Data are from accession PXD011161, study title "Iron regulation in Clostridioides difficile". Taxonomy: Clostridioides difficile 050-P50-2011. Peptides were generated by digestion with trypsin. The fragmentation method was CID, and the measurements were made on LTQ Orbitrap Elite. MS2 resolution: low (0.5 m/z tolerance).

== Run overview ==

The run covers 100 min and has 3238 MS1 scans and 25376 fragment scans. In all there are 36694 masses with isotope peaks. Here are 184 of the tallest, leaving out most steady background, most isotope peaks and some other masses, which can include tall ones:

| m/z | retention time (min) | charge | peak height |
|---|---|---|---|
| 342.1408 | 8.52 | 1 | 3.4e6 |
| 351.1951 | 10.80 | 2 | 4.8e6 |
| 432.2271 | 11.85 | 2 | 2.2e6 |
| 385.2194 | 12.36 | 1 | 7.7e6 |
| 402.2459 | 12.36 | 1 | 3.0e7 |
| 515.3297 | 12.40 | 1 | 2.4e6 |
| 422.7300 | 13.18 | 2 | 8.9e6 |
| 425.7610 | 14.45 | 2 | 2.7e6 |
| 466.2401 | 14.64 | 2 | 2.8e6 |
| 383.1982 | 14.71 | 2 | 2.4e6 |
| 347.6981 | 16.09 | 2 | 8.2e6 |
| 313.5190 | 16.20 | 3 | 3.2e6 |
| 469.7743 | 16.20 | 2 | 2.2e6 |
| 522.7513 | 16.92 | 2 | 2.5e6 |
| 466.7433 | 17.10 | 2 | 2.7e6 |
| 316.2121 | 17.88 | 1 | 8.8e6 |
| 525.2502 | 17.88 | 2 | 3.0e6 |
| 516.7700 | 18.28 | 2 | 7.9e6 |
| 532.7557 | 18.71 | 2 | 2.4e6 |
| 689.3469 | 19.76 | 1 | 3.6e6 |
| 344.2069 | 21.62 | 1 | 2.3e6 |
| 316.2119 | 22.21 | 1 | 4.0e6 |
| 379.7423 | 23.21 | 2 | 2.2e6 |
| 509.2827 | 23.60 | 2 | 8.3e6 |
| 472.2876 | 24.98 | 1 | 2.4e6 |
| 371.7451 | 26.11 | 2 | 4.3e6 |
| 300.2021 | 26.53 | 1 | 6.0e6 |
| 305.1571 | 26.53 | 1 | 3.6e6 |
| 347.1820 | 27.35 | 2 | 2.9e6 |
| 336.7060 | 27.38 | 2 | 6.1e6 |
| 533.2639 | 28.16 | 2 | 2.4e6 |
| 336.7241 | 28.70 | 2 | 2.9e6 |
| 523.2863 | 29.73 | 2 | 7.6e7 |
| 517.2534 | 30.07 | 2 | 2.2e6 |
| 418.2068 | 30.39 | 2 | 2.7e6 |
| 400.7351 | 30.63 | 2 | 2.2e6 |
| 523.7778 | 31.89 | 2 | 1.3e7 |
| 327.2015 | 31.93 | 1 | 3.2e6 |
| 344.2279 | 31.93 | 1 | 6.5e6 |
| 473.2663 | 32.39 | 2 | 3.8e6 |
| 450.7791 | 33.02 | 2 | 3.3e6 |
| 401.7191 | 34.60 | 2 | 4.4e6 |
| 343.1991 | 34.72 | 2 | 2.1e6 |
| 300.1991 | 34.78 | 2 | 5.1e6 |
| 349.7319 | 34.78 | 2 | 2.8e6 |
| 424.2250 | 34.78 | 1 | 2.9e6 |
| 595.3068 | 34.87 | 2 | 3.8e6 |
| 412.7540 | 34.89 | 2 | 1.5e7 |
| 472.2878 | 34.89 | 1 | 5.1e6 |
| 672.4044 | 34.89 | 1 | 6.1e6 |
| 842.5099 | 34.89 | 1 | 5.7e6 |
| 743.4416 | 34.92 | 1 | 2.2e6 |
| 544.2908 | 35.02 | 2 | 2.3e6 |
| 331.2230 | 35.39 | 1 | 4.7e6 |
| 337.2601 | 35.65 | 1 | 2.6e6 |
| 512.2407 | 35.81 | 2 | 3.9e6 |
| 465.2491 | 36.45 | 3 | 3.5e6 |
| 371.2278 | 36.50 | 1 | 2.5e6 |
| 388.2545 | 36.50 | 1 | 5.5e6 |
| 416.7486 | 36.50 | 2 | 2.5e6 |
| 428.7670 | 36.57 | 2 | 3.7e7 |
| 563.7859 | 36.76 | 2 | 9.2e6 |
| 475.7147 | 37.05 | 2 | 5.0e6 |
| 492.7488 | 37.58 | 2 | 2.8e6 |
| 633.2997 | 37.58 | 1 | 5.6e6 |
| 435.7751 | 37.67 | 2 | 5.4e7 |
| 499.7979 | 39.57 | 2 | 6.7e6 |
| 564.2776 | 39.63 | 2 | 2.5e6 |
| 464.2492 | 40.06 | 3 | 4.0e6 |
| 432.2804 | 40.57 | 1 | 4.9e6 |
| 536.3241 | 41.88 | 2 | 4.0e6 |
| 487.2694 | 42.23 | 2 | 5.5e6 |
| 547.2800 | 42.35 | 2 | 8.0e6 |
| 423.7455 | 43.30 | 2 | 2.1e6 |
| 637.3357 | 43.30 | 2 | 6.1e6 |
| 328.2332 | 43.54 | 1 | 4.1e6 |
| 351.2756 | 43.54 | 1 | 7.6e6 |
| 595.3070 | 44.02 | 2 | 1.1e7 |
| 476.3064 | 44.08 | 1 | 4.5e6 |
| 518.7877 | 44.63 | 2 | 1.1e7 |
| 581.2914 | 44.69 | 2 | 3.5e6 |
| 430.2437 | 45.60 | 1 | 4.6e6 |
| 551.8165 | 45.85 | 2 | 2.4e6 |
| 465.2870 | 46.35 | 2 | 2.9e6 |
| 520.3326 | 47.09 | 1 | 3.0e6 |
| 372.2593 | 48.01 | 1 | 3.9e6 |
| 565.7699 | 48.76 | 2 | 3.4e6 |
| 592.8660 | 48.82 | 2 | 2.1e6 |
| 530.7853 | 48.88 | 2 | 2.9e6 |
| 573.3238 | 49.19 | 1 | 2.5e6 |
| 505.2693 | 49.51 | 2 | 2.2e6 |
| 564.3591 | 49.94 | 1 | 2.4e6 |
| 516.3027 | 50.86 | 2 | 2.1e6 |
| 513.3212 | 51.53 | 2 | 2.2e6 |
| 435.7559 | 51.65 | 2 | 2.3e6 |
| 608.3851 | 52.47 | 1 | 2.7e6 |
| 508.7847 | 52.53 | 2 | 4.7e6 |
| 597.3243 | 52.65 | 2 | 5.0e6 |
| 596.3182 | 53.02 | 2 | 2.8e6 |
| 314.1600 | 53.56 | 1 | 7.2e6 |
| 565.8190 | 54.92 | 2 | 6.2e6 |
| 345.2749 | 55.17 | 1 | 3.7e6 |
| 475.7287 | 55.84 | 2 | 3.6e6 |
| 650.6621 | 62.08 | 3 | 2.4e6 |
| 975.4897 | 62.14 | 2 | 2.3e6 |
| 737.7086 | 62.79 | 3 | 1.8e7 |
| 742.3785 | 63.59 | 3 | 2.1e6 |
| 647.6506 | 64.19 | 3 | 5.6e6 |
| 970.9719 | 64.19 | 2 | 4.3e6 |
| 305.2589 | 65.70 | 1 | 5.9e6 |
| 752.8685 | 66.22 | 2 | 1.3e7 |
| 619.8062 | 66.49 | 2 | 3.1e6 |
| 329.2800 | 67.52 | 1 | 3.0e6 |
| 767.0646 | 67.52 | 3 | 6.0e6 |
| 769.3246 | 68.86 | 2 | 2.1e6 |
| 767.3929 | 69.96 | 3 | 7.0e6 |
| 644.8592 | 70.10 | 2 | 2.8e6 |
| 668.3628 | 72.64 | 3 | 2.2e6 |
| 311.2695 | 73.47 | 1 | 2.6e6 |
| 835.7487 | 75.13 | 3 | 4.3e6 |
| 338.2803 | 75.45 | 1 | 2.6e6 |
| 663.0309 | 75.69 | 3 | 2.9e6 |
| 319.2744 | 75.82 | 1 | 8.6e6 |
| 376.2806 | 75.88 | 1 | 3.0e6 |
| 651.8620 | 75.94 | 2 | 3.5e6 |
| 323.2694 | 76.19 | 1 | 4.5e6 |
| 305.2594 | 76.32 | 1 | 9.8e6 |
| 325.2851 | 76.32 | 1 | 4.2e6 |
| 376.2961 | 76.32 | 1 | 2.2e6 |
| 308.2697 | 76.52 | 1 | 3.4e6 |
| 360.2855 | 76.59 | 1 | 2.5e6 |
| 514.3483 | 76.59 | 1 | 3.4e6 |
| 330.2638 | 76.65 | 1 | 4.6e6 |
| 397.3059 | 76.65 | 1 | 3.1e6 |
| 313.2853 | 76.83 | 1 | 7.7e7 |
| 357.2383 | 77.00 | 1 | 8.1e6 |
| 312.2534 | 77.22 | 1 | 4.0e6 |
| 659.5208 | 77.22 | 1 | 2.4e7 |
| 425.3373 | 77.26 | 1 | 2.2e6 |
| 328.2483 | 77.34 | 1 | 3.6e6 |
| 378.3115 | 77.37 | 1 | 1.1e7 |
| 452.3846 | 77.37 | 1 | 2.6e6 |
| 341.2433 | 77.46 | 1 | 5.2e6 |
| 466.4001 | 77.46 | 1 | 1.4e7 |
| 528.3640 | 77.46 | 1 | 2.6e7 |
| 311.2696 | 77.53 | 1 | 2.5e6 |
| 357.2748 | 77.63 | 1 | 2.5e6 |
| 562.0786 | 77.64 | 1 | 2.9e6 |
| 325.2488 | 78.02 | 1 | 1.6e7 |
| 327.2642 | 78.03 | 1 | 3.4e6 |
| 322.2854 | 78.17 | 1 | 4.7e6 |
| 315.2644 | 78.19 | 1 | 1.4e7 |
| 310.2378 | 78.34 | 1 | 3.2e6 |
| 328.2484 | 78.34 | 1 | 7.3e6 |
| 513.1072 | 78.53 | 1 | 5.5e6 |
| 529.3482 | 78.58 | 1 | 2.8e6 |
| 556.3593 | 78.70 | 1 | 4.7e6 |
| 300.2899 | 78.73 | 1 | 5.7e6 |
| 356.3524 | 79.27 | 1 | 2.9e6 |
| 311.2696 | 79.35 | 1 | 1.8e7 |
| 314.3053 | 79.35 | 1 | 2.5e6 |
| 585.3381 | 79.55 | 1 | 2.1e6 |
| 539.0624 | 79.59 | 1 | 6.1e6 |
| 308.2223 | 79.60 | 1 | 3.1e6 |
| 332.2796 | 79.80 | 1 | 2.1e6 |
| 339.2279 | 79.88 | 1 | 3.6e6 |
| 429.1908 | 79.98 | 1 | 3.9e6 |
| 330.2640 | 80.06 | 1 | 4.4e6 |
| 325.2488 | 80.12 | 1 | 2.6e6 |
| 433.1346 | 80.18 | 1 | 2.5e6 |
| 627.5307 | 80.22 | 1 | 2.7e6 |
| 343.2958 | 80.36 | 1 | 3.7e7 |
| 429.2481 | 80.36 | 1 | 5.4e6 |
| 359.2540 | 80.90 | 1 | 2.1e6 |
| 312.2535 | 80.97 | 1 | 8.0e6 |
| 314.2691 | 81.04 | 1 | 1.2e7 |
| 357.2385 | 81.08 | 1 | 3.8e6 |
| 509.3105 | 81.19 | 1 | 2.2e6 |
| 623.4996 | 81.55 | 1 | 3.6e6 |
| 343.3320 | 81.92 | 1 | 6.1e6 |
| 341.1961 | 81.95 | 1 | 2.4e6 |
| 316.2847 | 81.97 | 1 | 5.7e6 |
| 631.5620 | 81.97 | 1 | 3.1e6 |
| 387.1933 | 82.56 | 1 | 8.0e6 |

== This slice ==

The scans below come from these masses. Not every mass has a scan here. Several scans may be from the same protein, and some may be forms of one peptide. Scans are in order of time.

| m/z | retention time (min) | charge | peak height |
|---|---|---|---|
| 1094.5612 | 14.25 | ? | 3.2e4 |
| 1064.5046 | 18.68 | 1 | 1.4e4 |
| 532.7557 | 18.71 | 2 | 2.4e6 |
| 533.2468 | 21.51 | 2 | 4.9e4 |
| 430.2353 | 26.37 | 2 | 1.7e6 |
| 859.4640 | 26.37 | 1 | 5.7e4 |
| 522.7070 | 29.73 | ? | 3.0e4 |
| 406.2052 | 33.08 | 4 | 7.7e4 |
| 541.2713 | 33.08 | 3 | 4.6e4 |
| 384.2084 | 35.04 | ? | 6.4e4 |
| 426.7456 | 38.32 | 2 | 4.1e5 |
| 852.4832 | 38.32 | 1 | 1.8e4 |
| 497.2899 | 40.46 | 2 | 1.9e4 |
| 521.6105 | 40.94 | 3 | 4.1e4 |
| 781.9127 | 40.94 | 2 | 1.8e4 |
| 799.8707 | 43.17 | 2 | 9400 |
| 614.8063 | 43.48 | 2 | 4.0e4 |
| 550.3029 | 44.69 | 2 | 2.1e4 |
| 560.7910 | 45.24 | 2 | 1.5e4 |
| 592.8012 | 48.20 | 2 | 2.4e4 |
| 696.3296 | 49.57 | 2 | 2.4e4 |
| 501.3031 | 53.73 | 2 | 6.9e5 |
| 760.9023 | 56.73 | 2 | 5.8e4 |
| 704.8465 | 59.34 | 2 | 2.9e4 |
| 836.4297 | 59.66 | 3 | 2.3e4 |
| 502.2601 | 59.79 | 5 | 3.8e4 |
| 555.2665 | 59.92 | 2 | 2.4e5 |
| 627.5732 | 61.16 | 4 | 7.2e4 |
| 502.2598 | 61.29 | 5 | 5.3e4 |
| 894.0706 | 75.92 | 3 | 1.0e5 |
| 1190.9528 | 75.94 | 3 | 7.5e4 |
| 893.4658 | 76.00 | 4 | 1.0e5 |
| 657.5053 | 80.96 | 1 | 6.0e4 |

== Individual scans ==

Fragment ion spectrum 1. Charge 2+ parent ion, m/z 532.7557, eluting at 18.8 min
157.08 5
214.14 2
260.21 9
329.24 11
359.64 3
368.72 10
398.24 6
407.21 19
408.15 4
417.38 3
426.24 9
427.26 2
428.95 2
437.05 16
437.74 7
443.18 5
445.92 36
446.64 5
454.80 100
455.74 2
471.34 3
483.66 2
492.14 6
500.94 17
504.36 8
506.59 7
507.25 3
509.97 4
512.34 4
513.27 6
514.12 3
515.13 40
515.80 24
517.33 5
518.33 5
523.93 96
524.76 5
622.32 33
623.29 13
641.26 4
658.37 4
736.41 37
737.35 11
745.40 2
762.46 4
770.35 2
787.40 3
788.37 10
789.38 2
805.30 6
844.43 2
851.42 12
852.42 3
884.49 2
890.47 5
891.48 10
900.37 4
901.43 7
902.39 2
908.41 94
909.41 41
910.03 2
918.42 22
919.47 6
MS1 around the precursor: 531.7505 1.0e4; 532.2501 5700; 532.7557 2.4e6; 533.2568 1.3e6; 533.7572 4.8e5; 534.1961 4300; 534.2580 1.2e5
Peak labels:
157.08	b2
214.14	b3
260.21	y2
329.24	b4
368.72	y6^2
407.21	y3
408.15	y3 isotope
426.24	y7^2 or b5-17
443.18	b5
445.92	y8-18^2
454.80	y8^2
504.36	y9^2
513.27	b6-17
517.33	y4-18
523.93	prec-18^2
622.32	y5
623.29	y5 isotope
641.26	b7-17
658.37	b7
736.41	y6
737.35	y6 isotope
787.40	b8-18
788.37	b8-17
789.38	b8-17 isotope
805.30	b8
851.42	y7
852.42	y7 isotope
891.48	y8-17
900.37	b9-18
901.43	b9-17
902.39	b9-17 isotope
908.41	y8
909.41	y8 isotope
918.42	b9
919.47	b9 isotope
Top candidate: GVGDNSQM(+15.99)IK [confident, 99%]
From: ABC transporter sugar-family permease (SAMEA1402399_01979, A0AB74QH70)

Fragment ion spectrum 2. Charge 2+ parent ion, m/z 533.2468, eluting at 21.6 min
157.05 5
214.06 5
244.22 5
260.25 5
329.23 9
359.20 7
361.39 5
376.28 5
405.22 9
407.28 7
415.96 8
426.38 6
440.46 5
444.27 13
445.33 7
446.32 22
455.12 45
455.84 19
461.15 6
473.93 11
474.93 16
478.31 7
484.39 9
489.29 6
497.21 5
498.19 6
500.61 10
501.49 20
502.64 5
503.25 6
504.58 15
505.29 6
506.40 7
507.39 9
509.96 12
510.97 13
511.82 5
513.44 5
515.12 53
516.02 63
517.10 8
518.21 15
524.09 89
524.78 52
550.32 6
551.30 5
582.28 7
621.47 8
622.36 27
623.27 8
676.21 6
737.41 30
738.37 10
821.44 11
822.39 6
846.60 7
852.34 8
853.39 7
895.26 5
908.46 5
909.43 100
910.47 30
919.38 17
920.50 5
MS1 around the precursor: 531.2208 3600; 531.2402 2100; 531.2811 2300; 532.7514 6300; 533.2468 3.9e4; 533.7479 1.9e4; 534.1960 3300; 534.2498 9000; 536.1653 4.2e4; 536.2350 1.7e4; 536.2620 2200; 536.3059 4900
Relative to scan 1, the neutral mass is about 0.98 Da heavier. Shared peaks include scan 1's b2, b3, b4, y2, y3, y5 and y8^2.
Peak labels:
157.05	b2
214.06	b3
260.25	y2
329.23	b4
407.28	y3
444.27	b5
446.32	y8-18^2
455.12	y8^2
503.25	a6
518.21	y4-17
524.09	prec-18^2
622.36	y5
623.27	y5 isotope
737.41	y6
738.37	y6 isotope
852.34	y7
909.43	y8
910.47	y8 isotope
919.38	b9
920.50	b9 isotope
Top candidate: GVGDN(+0.98)SQM(+15.99)IK [confident, 98%]
From: ABC transporter sugar-family permease (SAMEA1402399_01979, A0AB74QH70)

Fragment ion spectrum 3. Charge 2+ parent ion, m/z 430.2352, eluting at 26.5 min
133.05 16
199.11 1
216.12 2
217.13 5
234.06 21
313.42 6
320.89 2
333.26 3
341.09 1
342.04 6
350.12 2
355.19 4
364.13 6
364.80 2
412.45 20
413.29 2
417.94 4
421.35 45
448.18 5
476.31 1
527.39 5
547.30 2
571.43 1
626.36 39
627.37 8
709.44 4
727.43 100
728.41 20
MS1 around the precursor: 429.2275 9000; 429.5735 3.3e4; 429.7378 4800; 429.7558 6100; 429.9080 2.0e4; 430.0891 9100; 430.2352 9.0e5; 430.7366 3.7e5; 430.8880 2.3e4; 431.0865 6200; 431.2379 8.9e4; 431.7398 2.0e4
Peak labels:
133.05	y1
217.13	y2-17
234.06	y2
313.42	b3
333.26	y3
412.45	b4
413.29	b4 isotope
421.35	prec-18^2
448.18	y4
527.39	b5
626.36	b6
627.37	b6 isotope
709.44	b7-18
727.43	b7
728.41	b7 isotope
Top candidate: RGVVDVTN [confident, 99%]
From: ABC transporter sugar-family permease (SAMEA1402399_01979, A0AB74QH70)

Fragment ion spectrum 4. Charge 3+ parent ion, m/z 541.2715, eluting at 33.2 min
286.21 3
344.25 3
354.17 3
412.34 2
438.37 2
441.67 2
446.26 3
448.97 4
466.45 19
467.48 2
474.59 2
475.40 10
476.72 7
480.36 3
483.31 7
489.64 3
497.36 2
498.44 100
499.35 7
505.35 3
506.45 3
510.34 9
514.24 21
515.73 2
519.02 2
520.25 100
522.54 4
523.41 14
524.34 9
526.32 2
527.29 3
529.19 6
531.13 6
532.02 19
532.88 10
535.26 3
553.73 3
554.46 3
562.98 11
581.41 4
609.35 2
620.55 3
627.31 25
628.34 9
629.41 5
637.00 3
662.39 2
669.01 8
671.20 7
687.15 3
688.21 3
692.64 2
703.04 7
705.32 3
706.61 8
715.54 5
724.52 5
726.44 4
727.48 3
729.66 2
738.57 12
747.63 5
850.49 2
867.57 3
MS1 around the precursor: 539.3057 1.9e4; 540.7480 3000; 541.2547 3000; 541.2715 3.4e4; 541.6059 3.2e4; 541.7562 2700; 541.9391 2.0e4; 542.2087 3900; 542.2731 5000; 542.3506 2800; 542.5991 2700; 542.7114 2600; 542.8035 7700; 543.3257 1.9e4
Peak labels:
286.21	b2
466.45	y4
467.48	y4 isotope
498.44	b4 or y8^2
562.98	y9^2
627.31	b5
628.34	b5 isotope
726.44	y6
Top candidate: ERPDEIRPYTM(+15.99)AK [confident, 99%]
From: Amino acid permease (BN1095_620056, A0A031WAT8)

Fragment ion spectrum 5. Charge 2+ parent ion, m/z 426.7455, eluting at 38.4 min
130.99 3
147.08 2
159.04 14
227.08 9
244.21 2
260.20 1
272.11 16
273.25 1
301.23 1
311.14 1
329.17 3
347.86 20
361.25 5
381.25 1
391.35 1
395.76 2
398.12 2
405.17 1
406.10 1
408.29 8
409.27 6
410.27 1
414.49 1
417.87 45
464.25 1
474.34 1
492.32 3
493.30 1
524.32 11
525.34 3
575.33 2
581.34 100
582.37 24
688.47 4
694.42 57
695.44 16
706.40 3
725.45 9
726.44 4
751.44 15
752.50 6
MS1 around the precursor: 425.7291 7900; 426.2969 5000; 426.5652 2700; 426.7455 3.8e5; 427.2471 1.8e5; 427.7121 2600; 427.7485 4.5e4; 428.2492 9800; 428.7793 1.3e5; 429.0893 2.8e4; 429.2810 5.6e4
Peak labels:
130.99	a2
147.08	y1
159.04	b2
260.20	y2
272.11	b3
329.17	b4
347.86	y6^2
361.25	y3
417.87	prec-18^2
492.32	b5
493.30	b5 isotope
524.32	y4
525.34	y4 isotope
581.34	y5
582.37	y5 isotope
688.47	b7-18
694.42	y6
695.44	y6 isotope
706.40	b7
751.44	y7
752.50	y7 isotope
Top candidate: TGLGYTLK [confident, 99%]
From: ABC transporter sugar-family permease (SAMEA1402399_01979, A0AB74QH70)

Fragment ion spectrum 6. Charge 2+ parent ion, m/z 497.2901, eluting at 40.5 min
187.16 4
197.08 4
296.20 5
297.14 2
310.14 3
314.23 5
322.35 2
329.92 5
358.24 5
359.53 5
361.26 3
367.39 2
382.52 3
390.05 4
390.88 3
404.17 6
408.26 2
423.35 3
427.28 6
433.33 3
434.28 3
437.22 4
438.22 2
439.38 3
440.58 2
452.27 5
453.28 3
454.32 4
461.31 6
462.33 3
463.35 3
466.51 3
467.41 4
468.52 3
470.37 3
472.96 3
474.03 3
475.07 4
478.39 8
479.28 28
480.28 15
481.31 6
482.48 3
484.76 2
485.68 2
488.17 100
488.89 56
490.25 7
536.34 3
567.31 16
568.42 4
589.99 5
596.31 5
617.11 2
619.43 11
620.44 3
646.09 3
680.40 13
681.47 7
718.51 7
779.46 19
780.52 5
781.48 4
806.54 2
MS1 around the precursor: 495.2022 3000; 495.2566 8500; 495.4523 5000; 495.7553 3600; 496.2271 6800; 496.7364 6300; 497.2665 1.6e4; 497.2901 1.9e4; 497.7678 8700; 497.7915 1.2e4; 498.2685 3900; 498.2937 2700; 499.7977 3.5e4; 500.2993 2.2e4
Peak labels:
187.16	a2
197.08	b2-18
296.20	b3-18
314.23	b3
404.17	y3
427.28	b4
488.17	prec-18^2
567.31	y4
568.42	y4 isotope
680.40	y5
681.47	y5 isotope
718.51	b6
779.46	y6
780.52	y6 isotope
Top candidate: ITVLYQTR [confident, 99%]
From: Flavodoxin (fldA, A0A9X8EQD9)

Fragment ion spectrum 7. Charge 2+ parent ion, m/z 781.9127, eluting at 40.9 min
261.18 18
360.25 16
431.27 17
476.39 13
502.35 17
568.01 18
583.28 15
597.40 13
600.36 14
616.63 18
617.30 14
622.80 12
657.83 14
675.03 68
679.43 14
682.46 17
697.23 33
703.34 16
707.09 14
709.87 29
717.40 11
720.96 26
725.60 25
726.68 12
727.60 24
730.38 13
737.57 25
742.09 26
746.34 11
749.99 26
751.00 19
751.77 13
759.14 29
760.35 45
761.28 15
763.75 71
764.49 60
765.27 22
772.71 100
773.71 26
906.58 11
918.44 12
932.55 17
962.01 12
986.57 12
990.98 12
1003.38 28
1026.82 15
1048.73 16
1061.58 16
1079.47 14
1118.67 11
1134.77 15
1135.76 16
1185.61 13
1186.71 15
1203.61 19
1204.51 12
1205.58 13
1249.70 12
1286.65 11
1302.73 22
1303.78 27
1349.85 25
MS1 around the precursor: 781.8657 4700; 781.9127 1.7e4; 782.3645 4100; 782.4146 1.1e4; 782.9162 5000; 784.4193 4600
Peak labels:
261.18	y2
360.25	y3
431.27	y4
502.35	y5
568.01	y10^2
675.03	y12^2
725.60	y13^2
772.71	prec-18^2
906.58	y8
932.55	b8
1061.58	b9
1134.77	y10
1185.61	b11-18
1203.61	b11
1204.51	b11 isotope
1249.70	y11
1302.73	b12
Top candidate: ITVDNNKFEAAVNK [confident, 99%]
From: Trigger factor (tig, Q180E9)

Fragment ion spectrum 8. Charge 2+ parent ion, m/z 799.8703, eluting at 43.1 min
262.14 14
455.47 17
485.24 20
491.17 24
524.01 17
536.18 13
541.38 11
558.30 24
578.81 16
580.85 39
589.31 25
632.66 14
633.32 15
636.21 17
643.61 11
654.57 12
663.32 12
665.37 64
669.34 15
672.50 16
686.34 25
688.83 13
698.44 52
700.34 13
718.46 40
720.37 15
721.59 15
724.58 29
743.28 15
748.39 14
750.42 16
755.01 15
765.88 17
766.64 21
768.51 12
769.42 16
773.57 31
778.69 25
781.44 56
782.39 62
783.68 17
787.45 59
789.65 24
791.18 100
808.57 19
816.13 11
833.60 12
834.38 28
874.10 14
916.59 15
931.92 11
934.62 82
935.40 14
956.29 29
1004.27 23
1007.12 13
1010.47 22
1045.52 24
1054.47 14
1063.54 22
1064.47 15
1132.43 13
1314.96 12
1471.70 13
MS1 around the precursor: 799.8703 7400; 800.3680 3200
Peak labels:
536.18	b4
589.31	y5
665.37	b5
718.46	y6
748.39	b6-18
791.18	prec-18^2
833.60	y7
916.59	y8-18
934.62	y8
1010.47	b8
1045.52	y9-18
1063.54	y9
1064.47	y9 isotope
Top candidate: (-17.03)-QYFNETDETVNKK [confident, 99%]
From: Triosephosphate isomerase (tpi, A0AAX3GYB6)

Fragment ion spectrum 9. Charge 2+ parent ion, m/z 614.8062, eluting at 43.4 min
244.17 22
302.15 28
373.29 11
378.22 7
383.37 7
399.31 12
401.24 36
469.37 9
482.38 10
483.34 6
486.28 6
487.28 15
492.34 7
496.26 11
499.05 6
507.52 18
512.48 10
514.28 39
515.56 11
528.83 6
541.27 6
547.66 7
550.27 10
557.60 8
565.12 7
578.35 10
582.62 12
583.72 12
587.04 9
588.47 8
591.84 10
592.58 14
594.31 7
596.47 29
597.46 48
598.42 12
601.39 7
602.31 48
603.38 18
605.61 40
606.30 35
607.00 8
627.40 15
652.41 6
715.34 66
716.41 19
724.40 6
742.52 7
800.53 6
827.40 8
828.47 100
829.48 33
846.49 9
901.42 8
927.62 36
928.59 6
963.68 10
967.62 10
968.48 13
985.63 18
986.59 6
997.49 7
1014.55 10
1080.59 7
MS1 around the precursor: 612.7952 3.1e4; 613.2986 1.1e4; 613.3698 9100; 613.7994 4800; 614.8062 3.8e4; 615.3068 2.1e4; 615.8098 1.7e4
Peak labels:
244.17	y2
302.15	b3
373.29	y3
401.24	b4
469.37	y4-18
486.28	a5
487.28	y4
496.26	b5-18
514.28	b5
528.83	y9^2
602.31	y5
603.38	y5 isotope
605.61	prec-18^2
627.40	b6
715.34	y6
716.41	y6 isotope
724.40	b7-18
742.52	b7
828.47	y7
829.48	y7 isotope
927.62	y8
928.59	y8 isotope
968.48	b9-17
Top candidate: DGEVLLDNEPK [confident, 99%]
From: UPF0597 protein CD630_32320 (CD630_32320, Q17ZX7)

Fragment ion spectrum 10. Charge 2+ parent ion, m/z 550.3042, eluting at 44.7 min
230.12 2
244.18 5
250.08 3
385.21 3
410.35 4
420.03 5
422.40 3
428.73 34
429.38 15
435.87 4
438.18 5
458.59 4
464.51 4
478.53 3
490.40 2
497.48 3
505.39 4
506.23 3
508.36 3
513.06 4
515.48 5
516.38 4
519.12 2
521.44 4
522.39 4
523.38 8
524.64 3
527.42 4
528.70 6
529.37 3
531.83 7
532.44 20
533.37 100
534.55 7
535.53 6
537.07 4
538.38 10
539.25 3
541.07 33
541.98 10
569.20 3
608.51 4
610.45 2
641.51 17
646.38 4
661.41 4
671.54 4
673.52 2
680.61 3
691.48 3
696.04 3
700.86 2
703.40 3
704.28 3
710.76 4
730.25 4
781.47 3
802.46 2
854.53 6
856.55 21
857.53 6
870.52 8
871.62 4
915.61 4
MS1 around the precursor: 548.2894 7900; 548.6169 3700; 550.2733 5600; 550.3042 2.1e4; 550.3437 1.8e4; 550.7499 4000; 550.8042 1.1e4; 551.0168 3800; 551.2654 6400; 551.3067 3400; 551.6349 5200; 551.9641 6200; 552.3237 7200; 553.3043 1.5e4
Peak labels:
244.18	b3
428.73	y8^2
533.37	y5
534.55	y5 isotope
541.07	prec-18^2
646.38	y6
781.47	b8
856.55	y8
857.53	y8 isotope
Top candidate: DGAPIILTDGK [confident, 98%]
From: Cell wall binding protein cwp12 (cwp12, Q183N1) (or a close relative)

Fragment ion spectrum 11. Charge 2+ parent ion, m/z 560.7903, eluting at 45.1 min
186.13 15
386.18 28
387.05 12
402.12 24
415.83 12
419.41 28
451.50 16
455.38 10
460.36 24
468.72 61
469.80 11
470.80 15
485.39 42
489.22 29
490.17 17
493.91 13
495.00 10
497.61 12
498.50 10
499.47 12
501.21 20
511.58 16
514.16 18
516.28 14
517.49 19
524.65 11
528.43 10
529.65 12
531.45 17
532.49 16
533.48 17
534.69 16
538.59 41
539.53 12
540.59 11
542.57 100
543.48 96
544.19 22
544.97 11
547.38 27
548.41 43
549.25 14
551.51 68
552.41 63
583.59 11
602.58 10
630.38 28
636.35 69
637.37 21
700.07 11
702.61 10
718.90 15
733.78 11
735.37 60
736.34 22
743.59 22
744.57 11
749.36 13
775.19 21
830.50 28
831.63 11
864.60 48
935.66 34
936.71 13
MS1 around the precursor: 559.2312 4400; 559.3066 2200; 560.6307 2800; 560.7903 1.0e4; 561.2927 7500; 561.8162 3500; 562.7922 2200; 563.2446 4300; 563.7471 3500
Peak labels:
186.13	b2
386.18	b4
402.12	y4
468.72	y9^2
485.39	b5
489.22	y5
551.51	prec-18^2
636.35	y6
637.37	y6 isotope
735.37	y7
736.34	y7 isotope
864.60	y8
935.66	y9
936.71	y9 isotope
Top candidate: NAAEVFSGGIR [confident, 99%]
From: Cell wall binding protein cwp12 (cwp12, Q183N1)

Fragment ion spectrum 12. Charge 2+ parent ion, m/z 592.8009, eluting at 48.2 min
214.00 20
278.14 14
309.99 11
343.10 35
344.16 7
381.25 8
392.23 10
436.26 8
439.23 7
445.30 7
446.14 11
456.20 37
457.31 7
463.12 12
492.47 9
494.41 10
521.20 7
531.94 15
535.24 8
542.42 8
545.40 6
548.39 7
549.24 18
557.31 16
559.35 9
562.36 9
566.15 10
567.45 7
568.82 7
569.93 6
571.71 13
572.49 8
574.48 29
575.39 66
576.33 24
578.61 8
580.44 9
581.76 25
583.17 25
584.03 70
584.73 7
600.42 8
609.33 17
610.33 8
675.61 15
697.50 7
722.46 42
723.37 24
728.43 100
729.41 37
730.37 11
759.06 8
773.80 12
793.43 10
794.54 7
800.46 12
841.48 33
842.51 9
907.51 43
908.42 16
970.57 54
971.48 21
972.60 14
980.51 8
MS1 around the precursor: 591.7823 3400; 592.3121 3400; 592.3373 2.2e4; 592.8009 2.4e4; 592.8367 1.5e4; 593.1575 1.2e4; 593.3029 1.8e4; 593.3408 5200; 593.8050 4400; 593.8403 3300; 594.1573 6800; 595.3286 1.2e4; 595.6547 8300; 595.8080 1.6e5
Peak labels:
278.14	b2
381.25	y3
392.23	b3
446.14	b4-17
463.12	b4
494.41	y4
548.39	a5
559.35	b5-17
584.03	prec-18^2
609.33	y5
610.33	y5 isotope
722.46	y6
723.37	y6 isotope
793.43	y7
794.54	y7 isotope
907.51	y8
908.42	y8 isotope
Top candidate: YNNALDLAYK [confident, 99%]
From: Multiprotein complex assembly protein (NCTC13307_01813, A0A381I8V2)

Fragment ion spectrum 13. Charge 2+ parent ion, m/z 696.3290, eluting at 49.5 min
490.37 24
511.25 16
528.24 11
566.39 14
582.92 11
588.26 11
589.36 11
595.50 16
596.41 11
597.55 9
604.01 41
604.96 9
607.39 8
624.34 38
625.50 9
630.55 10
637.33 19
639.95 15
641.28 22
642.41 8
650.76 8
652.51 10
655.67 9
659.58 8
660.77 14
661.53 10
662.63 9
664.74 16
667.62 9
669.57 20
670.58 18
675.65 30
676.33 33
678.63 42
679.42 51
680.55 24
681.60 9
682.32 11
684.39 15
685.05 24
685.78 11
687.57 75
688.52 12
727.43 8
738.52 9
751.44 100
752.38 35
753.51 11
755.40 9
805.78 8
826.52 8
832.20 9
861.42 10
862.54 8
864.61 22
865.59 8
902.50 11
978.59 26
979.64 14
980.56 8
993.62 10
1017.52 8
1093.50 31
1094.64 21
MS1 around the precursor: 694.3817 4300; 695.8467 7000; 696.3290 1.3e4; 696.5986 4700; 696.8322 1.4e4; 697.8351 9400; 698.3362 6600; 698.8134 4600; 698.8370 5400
Peak labels:
490.37	y4
511.25	b5-17
528.24	b5
604.01	y10^2
637.33	y5
641.28	b6
642.41	b6 isotope
687.57	prec-18^2
738.52	b7-17
751.44	y6
752.38	y6 isotope
755.40	b7
864.61	y7
865.59	y7 isotope
902.50	b8
978.59	y8
979.64	y8 isotope
1017.52	b9
1093.50	y9
1094.64	y9 isotope
Top candidate: ANIDNINFDEAR [confident, 99%]
From: Adenylosuccinate lyase (KRQ00_000507, A0A9P3WSH4)

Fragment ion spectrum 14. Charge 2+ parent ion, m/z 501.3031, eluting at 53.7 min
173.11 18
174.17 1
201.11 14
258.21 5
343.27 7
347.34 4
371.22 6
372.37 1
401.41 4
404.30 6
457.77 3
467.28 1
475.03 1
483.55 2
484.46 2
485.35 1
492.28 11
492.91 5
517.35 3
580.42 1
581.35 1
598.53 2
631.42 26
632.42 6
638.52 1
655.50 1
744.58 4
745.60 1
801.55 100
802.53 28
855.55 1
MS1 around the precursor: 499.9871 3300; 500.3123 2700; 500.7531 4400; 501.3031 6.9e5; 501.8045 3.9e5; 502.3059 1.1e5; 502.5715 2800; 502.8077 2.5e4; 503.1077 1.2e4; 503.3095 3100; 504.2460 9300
Peak labels:
173.11	a2
201.11	b2
258.21	b3
343.27	a4
347.34	y3
371.22	b4
372.37	b4 isotope
401.41	y8^2
404.30	y4
457.77	y9^2
467.28	b5-18
492.28	prec-18^2
517.35	y5
580.42	b6-18
598.53	b6
631.42	y6
632.42	y6 isotope
744.58	y7
745.60	y7 isotope
801.55	y8
802.53	y8 isotope
855.55	b9
Top candidate: SLGINIGSIK [confident, 99%]
From: ABC transporter sugar-family permease (SAMEA1402399_01979, A0AB74QH70)

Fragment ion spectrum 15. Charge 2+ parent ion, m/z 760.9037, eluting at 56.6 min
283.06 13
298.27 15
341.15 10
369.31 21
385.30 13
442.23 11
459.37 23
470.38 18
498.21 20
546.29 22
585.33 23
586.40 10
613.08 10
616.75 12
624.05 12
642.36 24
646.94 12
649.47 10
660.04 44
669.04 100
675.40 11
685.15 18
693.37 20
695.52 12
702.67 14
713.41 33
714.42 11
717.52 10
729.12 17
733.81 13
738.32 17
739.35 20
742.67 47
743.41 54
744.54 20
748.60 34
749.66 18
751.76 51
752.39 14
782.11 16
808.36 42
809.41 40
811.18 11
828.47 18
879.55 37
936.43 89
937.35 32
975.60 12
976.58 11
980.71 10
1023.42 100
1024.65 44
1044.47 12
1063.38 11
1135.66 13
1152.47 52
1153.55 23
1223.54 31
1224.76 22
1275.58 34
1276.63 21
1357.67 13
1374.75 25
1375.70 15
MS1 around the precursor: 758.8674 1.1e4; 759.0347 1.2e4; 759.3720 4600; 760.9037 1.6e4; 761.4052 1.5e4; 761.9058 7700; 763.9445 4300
Peak labels:
298.27	b3
341.15	a4
369.31	b4
442.23	y4-17
459.37	y4
470.38	a5
498.21	b5
546.29	y5
585.33	b6
586.40	b6 isotope
642.36	b7
669.04	y13^2
675.40	y6-18
693.37	y6
713.41	b8
714.42	b8 isotope
751.76	prec-18^2
808.36	y7
828.47	b9
879.55	y8
936.43	y9
937.35	y9 isotope
975.60	b10
1023.42	y10
1044.47	b11-18
1152.47	y11
1153.55	y11 isotope
1223.54	y12
1275.58	b13
1276.63	b13 isotope
1357.67	b14-17
1374.75	b14
1375.70	b14 isotope
Top candidate: AILAESGADFSNVVK [confident, 99%]
From: Aminoacrylate/iminopropionate hydrolase/deaminase (yabJ, A0A031WH02)

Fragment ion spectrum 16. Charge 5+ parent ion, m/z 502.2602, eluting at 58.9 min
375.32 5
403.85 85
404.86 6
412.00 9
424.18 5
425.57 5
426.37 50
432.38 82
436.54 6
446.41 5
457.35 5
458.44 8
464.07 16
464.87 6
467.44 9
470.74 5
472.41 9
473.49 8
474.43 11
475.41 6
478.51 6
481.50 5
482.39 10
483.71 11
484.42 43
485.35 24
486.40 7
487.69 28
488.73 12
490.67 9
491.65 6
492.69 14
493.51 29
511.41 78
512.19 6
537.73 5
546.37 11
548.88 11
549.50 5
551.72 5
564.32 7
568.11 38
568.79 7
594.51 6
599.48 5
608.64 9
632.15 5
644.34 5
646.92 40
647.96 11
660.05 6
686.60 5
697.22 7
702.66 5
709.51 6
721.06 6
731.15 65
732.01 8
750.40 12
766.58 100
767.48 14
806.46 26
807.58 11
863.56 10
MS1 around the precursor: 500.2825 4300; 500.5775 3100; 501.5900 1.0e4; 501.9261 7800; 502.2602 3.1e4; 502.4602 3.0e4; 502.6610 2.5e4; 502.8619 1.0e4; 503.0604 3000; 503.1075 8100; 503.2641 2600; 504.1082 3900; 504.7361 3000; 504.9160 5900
Peak labels:
403.85	y7^2
432.38	y8^2
464.07	b12^3
511.41	b14^3
546.37	y5
568.11	b16^3
608.64	y12^2
646.92	b11^2
709.51	y6
731.15	b13^2
766.58	b14^2
806.46	y7
807.58	y7 isotope
863.56	y8
Top candidate: M(+15.99)KHEVIHTNDAPAALGPYSQAIK [confident, 98%]
From: Aminoacrylate/iminopropionate hydrolase/deaminase (yabJ, A0A031WH02)

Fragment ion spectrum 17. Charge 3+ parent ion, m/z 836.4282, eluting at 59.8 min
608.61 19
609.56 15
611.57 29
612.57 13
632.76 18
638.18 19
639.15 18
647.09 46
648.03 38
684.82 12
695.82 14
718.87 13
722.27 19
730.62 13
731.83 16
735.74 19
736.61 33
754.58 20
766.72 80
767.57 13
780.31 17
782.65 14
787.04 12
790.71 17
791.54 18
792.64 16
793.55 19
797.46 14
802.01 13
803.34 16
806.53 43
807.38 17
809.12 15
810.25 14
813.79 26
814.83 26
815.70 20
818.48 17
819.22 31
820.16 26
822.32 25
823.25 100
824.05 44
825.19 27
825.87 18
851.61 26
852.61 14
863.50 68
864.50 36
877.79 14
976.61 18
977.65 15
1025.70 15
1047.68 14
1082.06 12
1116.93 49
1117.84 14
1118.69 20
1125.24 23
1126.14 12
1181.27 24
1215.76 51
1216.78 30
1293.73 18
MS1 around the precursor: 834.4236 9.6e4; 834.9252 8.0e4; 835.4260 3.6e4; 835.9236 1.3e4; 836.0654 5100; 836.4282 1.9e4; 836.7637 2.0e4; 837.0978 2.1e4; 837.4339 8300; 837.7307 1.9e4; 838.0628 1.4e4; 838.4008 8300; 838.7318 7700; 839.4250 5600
Same neutral mass as scan 16, at another charge. Shared peaks include that scan's b11^2, b14^2, y7, y8 and y12^2.
Peak labels:
608.61	y12^2
611.57	b10^2
647.09	b11^2
766.72	b14^2
806.53	y7
807.38	y7 isotope
809.12	y16^2
823.25	b15^2
851.61	b16^2
863.50	y8
864.50	y8 isotope
877.79	y17^2
976.61	y9
1047.68	y10
1116.93	y21^2
1118.69	y11
1215.76	y12
1216.78	y12 isotope
Top candidate: M(+15.99)KHEVIHTNDAPAALGPYSQAIK [confident, 99%]
From: Aminoacrylate/iminopropionate hydrolase/deaminase (yabJ, A0A031WH02)

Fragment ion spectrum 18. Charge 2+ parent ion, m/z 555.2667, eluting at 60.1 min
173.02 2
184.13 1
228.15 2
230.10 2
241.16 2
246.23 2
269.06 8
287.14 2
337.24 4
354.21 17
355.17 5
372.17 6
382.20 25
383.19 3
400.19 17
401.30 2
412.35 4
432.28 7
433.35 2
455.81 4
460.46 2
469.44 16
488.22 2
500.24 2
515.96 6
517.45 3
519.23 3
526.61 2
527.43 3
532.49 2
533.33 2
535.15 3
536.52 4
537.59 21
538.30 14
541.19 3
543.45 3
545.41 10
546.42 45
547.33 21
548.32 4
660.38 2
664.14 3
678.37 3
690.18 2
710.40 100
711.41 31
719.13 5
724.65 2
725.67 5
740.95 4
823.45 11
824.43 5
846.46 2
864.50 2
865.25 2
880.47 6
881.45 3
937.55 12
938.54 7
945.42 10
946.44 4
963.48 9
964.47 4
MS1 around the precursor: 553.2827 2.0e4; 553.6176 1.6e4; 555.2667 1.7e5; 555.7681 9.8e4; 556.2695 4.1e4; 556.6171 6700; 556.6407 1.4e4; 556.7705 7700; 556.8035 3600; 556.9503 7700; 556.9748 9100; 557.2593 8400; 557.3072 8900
Peak labels:
230.10	b3
246.23	y2
269.06	b4-18
287.14	b4
372.17	a5
382.20	b5-18
383.19	b5-18 isotope
400.19	b5
401.30	b5 isotope
412.35	y6^2
432.28	y3
433.35	y3 isotope
469.44	y8^2
545.41	b6-18
546.42	prec-18^2
547.33	y4
548.32	y4 isotope
678.37	b7
710.40	y5
711.41	y5 isotope
823.45	y6
824.43	y6 isotope
880.47	y7
881.45	y7 isotope
937.55	y8
938.54	y8 isotope
945.42	b9-18
946.44	b9-18 isotope
963.48	b9
964.47	b9 isotope
Top candidate: GDGGLYDWVK [confident, 99%]
From: Amino acid permease (BN1095_620056, A0A031WAT8)

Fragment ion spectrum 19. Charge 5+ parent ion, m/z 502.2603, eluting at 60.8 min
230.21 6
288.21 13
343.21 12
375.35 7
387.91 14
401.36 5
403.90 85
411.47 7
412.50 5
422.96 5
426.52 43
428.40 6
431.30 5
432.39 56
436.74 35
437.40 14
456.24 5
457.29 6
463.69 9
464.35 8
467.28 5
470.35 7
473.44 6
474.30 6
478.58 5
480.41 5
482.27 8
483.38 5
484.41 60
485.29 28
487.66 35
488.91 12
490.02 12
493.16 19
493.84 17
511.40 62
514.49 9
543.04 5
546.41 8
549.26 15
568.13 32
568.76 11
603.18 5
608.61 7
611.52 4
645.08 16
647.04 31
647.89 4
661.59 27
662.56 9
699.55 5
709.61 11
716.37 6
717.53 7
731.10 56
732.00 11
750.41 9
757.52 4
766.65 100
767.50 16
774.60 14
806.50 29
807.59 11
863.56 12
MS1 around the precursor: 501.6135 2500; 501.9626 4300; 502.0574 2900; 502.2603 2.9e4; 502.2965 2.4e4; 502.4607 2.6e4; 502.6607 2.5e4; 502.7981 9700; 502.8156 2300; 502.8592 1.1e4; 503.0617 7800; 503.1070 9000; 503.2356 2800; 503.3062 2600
The same precursor as scan 16, but 2 min later. Shared peaks include that scan's b16^3, y5, y6, y7, y7^2, y8, y8^2 and y12^2.
Peak labels:
403.90	y7^2
432.39	y8^2
487.66	b13^3
488.91	y9^2
511.40	b14^3
546.41	y5
549.26	b15^3
568.13	b16^3
608.61	y12^2
647.04	b11^2
709.61	y6
731.10	b13^2
766.65	b14^2
806.50	y7
807.59	y7 isotope
863.56	y8
Top candidate: M(+15.99)KHEVIHTNDAPAALGPYSQAIK [confident, 98%]
From: Aminoacrylate/iminopropionate hydrolase/deaminase (yabJ, A0A031WH02)

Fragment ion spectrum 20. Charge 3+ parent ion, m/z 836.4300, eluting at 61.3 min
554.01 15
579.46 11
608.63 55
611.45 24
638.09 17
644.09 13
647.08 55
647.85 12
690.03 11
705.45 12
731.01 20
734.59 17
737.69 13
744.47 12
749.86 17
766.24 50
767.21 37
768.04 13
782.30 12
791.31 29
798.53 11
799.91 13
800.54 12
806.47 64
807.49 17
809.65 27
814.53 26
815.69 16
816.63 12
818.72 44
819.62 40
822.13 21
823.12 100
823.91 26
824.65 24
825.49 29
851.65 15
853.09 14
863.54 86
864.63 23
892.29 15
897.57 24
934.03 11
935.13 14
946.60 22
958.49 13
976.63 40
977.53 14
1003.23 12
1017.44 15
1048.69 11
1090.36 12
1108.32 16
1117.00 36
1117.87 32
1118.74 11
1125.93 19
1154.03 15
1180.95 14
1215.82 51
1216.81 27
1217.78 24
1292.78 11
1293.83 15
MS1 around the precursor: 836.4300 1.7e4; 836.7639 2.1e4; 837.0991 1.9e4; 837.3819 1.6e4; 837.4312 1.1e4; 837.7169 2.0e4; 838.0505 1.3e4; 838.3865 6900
The same neutral mass as scan 19, at another charge and at about the same time. The peaks in common include scan 19's b11^2, b13^2, b14^2, y7, y8 and y12^2.
Peak labels:
554.01	b9^2
608.63	y12^2
611.45	b10^2
644.09	y13^2
647.08	b11^2
731.01	b13^2
766.24	b14^2
806.47	y7
807.49	y7 isotope
823.12	b15^2
851.65	b16^2
863.54	y8
864.63	y8 isotope
934.03	y18^2
976.63	y9
977.53	y9 isotope
1117.00	y21^2
1180.95	y22^2 or b22^2
1215.82	y12
1216.81	y12 isotope
1292.78	b11
Top candidate: M(+15.99)KHEVIHTNDAPAALGPYSQAIK [confident, 98%]
From: Aminoacrylate/iminopropionate hydrolase/deaminase (yabJ, A0A031WH02)

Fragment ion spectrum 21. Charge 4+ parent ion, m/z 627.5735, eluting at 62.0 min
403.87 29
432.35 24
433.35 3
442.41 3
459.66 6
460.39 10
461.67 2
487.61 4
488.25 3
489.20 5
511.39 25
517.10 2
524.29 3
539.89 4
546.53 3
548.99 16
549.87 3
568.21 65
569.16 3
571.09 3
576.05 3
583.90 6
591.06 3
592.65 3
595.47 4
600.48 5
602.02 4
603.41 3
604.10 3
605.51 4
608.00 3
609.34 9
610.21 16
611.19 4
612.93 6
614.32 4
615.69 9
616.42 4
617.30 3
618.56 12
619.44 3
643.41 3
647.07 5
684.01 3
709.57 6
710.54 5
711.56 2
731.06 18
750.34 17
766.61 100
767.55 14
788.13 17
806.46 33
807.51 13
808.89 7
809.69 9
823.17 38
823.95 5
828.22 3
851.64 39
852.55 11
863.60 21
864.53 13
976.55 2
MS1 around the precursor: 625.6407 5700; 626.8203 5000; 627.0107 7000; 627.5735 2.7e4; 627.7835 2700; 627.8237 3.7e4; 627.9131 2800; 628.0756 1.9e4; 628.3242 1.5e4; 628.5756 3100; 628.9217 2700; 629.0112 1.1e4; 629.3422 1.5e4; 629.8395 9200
Same neutral mass as scan 19, in a different charge state. Recurring here: scan 19's b13^2, b14^2, b14^3, b16^3, y7, y7^2, y8 and y8^2.
Peak labels:
403.87	y7^2
432.35	y8^2
511.39	b14^3
568.21	b16^3
731.06	b13^2
766.61	b14^2
806.46	y7
807.51	y7 isotope
823.17	b15^2
851.64	b16^2
863.60	y8
864.53	y8 isotope
976.55	y9
Top candidate: M(+15.99)KHEVIHTNDAPAALGPYSQAIK [confident, 98%]
From: Aminoacrylate/iminopropionate hydrolase/deaminase (yabJ, A0A031WH02)

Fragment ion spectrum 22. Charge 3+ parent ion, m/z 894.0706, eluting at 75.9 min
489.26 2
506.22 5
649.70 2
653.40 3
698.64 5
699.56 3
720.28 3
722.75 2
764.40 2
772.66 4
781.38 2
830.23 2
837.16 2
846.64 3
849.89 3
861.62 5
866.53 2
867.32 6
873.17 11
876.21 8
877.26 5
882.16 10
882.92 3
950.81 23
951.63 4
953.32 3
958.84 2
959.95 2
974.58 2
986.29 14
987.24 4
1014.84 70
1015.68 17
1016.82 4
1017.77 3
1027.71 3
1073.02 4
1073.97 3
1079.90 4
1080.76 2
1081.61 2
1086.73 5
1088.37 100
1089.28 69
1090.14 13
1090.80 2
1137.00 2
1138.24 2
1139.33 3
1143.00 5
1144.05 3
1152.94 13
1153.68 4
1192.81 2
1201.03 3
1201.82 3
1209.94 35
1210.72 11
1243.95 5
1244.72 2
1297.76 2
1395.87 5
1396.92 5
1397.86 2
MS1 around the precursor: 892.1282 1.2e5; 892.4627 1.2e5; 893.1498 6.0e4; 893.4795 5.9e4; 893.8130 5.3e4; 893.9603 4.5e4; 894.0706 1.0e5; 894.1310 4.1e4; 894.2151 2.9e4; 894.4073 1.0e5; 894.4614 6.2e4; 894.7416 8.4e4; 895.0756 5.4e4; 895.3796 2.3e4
Peak labels:
506.22	b4
653.40	b5
781.38	b7
873.17	b15-18^2
876.21	b8-18
882.16	b15^2
950.81	y16^2
986.29	y17^2
1014.84	y18^2
1081.61	y9
1088.37	y19^2
1152.94	y20^2
1209.94	y21^2
Top candidate: DM(+15.99)NEFGAINEVYAEYFGENKPAR [confident, 99%]
From: Aminoacrylate/iminopropionate hydrolase/deaminase (yabJ, A0A031WH02)

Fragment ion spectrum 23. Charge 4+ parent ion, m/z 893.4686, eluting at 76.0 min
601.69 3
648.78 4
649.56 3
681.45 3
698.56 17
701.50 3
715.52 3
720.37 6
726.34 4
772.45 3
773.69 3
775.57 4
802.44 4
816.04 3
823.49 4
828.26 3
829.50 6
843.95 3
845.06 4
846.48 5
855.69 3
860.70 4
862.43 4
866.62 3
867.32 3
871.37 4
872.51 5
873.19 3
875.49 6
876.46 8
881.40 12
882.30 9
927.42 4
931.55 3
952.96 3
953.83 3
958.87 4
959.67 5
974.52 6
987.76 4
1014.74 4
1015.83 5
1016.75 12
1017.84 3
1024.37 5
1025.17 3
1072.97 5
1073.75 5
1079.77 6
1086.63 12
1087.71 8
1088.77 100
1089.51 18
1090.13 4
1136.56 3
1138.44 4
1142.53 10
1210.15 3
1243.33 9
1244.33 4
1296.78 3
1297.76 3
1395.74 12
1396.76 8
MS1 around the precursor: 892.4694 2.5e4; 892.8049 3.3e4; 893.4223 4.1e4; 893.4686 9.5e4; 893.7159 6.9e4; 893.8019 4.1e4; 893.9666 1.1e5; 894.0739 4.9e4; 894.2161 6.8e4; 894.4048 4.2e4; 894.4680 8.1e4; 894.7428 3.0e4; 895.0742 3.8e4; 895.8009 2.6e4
Peak labels:
698.56	b14^2
715.52	b7
775.57	y7
802.44	b8
829.50	y8-17
846.48	y8
974.52	y9
1086.63	b11
1087.71	b11 isotope
1088.77	y20^2
1243.33	y23^2
1296.78	b13
1297.76	b13 isotope
1395.74	b14
1396.76	b14 isotope
Top candidate: AGNLLFVSGQVPLVPETM(+15.99)EVVEGDVQAQTAQSLK [fairly confident, 90%]
From: Aminoacrylate/iminopropionate hydrolase/deaminase (yabJ, A0A031WH02)

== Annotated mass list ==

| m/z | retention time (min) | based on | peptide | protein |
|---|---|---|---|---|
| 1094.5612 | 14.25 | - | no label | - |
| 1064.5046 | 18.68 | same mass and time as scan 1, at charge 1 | GVGDNSQM(+15.99)IK | ABC transporter sugar-family permease (A0AB74QH70) |
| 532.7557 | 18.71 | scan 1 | GVGDNSQM(+15.99)IK | ABC transporter sugar-family permease (A0AB74QH70) |
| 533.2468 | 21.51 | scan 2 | GVGDN(+0.98)SQM(+15.99)IK | ABC transporter sugar-family permease (A0AB74QH70) |
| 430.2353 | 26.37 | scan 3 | RGVVDVTN | ABC transporter sugar-family permease (A0AB74QH70) |
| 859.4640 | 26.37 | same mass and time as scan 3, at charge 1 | RGVVDVTN | ABC transporter sugar-family permease (A0AB74QH70) |
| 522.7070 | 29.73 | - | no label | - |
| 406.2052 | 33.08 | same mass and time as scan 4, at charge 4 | ERPDEIRPYTM(+15.99)AK | Amino acid permease (A0A031WAT8) |
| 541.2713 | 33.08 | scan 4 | ERPDEIRPYTM(+15.99)AK | Amino acid permease (A0A031WAT8) |
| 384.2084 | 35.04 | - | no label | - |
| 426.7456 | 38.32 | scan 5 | TGLGYTLK | ABC transporter sugar-family permease (A0AB74QH70) |
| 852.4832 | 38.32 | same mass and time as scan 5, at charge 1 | TGLGYTLK | ABC transporter sugar-family permease (A0AB74QH70) |
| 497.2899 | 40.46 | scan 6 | ITVLYQTR | fldA |
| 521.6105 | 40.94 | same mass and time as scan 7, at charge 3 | ITVDNNKFEAAVNK | tig |
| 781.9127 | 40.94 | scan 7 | ITVDNNKFEAAVNK | tig |
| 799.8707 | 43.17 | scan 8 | (-17.03)-QYFNETDETVNKK | tpi |
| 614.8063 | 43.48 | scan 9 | DGEVLLDNEPK | CD630_32320 |
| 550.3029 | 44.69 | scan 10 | DGAPIILTDGK | cwp12 (or a close relative) |
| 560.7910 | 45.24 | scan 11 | NAAEVFSGGIR | cwp12 |
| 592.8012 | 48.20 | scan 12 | YNNALDLAYK | Multiprotein complex assembly protein (A0A381I8V2) |
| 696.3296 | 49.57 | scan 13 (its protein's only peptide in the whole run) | ANIDNINFDEAR | Adenylosuccinate lyase (A0A9P3WSH4) (rests on one peptide) |
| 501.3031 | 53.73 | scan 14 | SLGINIGSIK | ABC transporter sugar-family permease (A0AB74QH70) |
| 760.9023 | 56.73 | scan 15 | AILAESGADFSNVVK | yabJ |
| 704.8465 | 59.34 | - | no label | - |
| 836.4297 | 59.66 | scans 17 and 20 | M(+15.99)KHEVIHTNDAPAALGPYSQAIK | yabJ |
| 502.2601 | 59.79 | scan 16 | M(+15.99)KHEVIHTNDAPAALGPYSQAIK | yabJ |
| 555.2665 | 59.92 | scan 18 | GDGGLYDWVK | Amino acid permease (A0A031WAT8) |
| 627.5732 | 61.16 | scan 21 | M(+15.99)KHEVIHTNDAPAALGPYSQAIK | yabJ |
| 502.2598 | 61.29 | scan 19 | M(+15.99)KHEVIHTNDAPAALGPYSQAIK | yabJ |
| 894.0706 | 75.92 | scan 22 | DM(+15.99)NEFGAINEVYAEYFGENKPAR | yabJ |
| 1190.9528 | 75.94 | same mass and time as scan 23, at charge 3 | AGNLLFVSGQVPLVPETM(+15.99)EVVEGDVQAQTAQSLK | yabJ |
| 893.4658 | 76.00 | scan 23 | AGNLLFVSGQVPLVPETM(+15.99)EVVEGDVQAQTAQSLK | yabJ |
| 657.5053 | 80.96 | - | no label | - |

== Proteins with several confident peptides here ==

- Scans 1, 2, 3, 5 and 14: 4 peptides of ABC transporter sugar-family permease (SAMEA1402399_01979, A0AB74QH70). These scans cover residues 145-172 and 293-300 of its 300 residues.
- Scans 4 and 18: 2 peptides of Amino acid permease (BN1095_620056, A0A031WAT8). These scans cover residues 68-77 and 390-402 of its 467 residues.
- Scans 10 and 11: 2 peptides of Cell wall binding protein cwp12 (cwp12, Q183N1). These scans cover residues 176-186 and 447-457 of its 528 residues. 1 of the peptides could also come from a close relative.
- Scans 15, 16, 17, 19, 20, 21, 22 and 23: 4 peptides of Aminoacrylate/iminopropionate hydrolase/deaminase (yabJ, A0A031WH02). These scans cover residues 1-57, 61-75 and 82-104 of its 126 residues.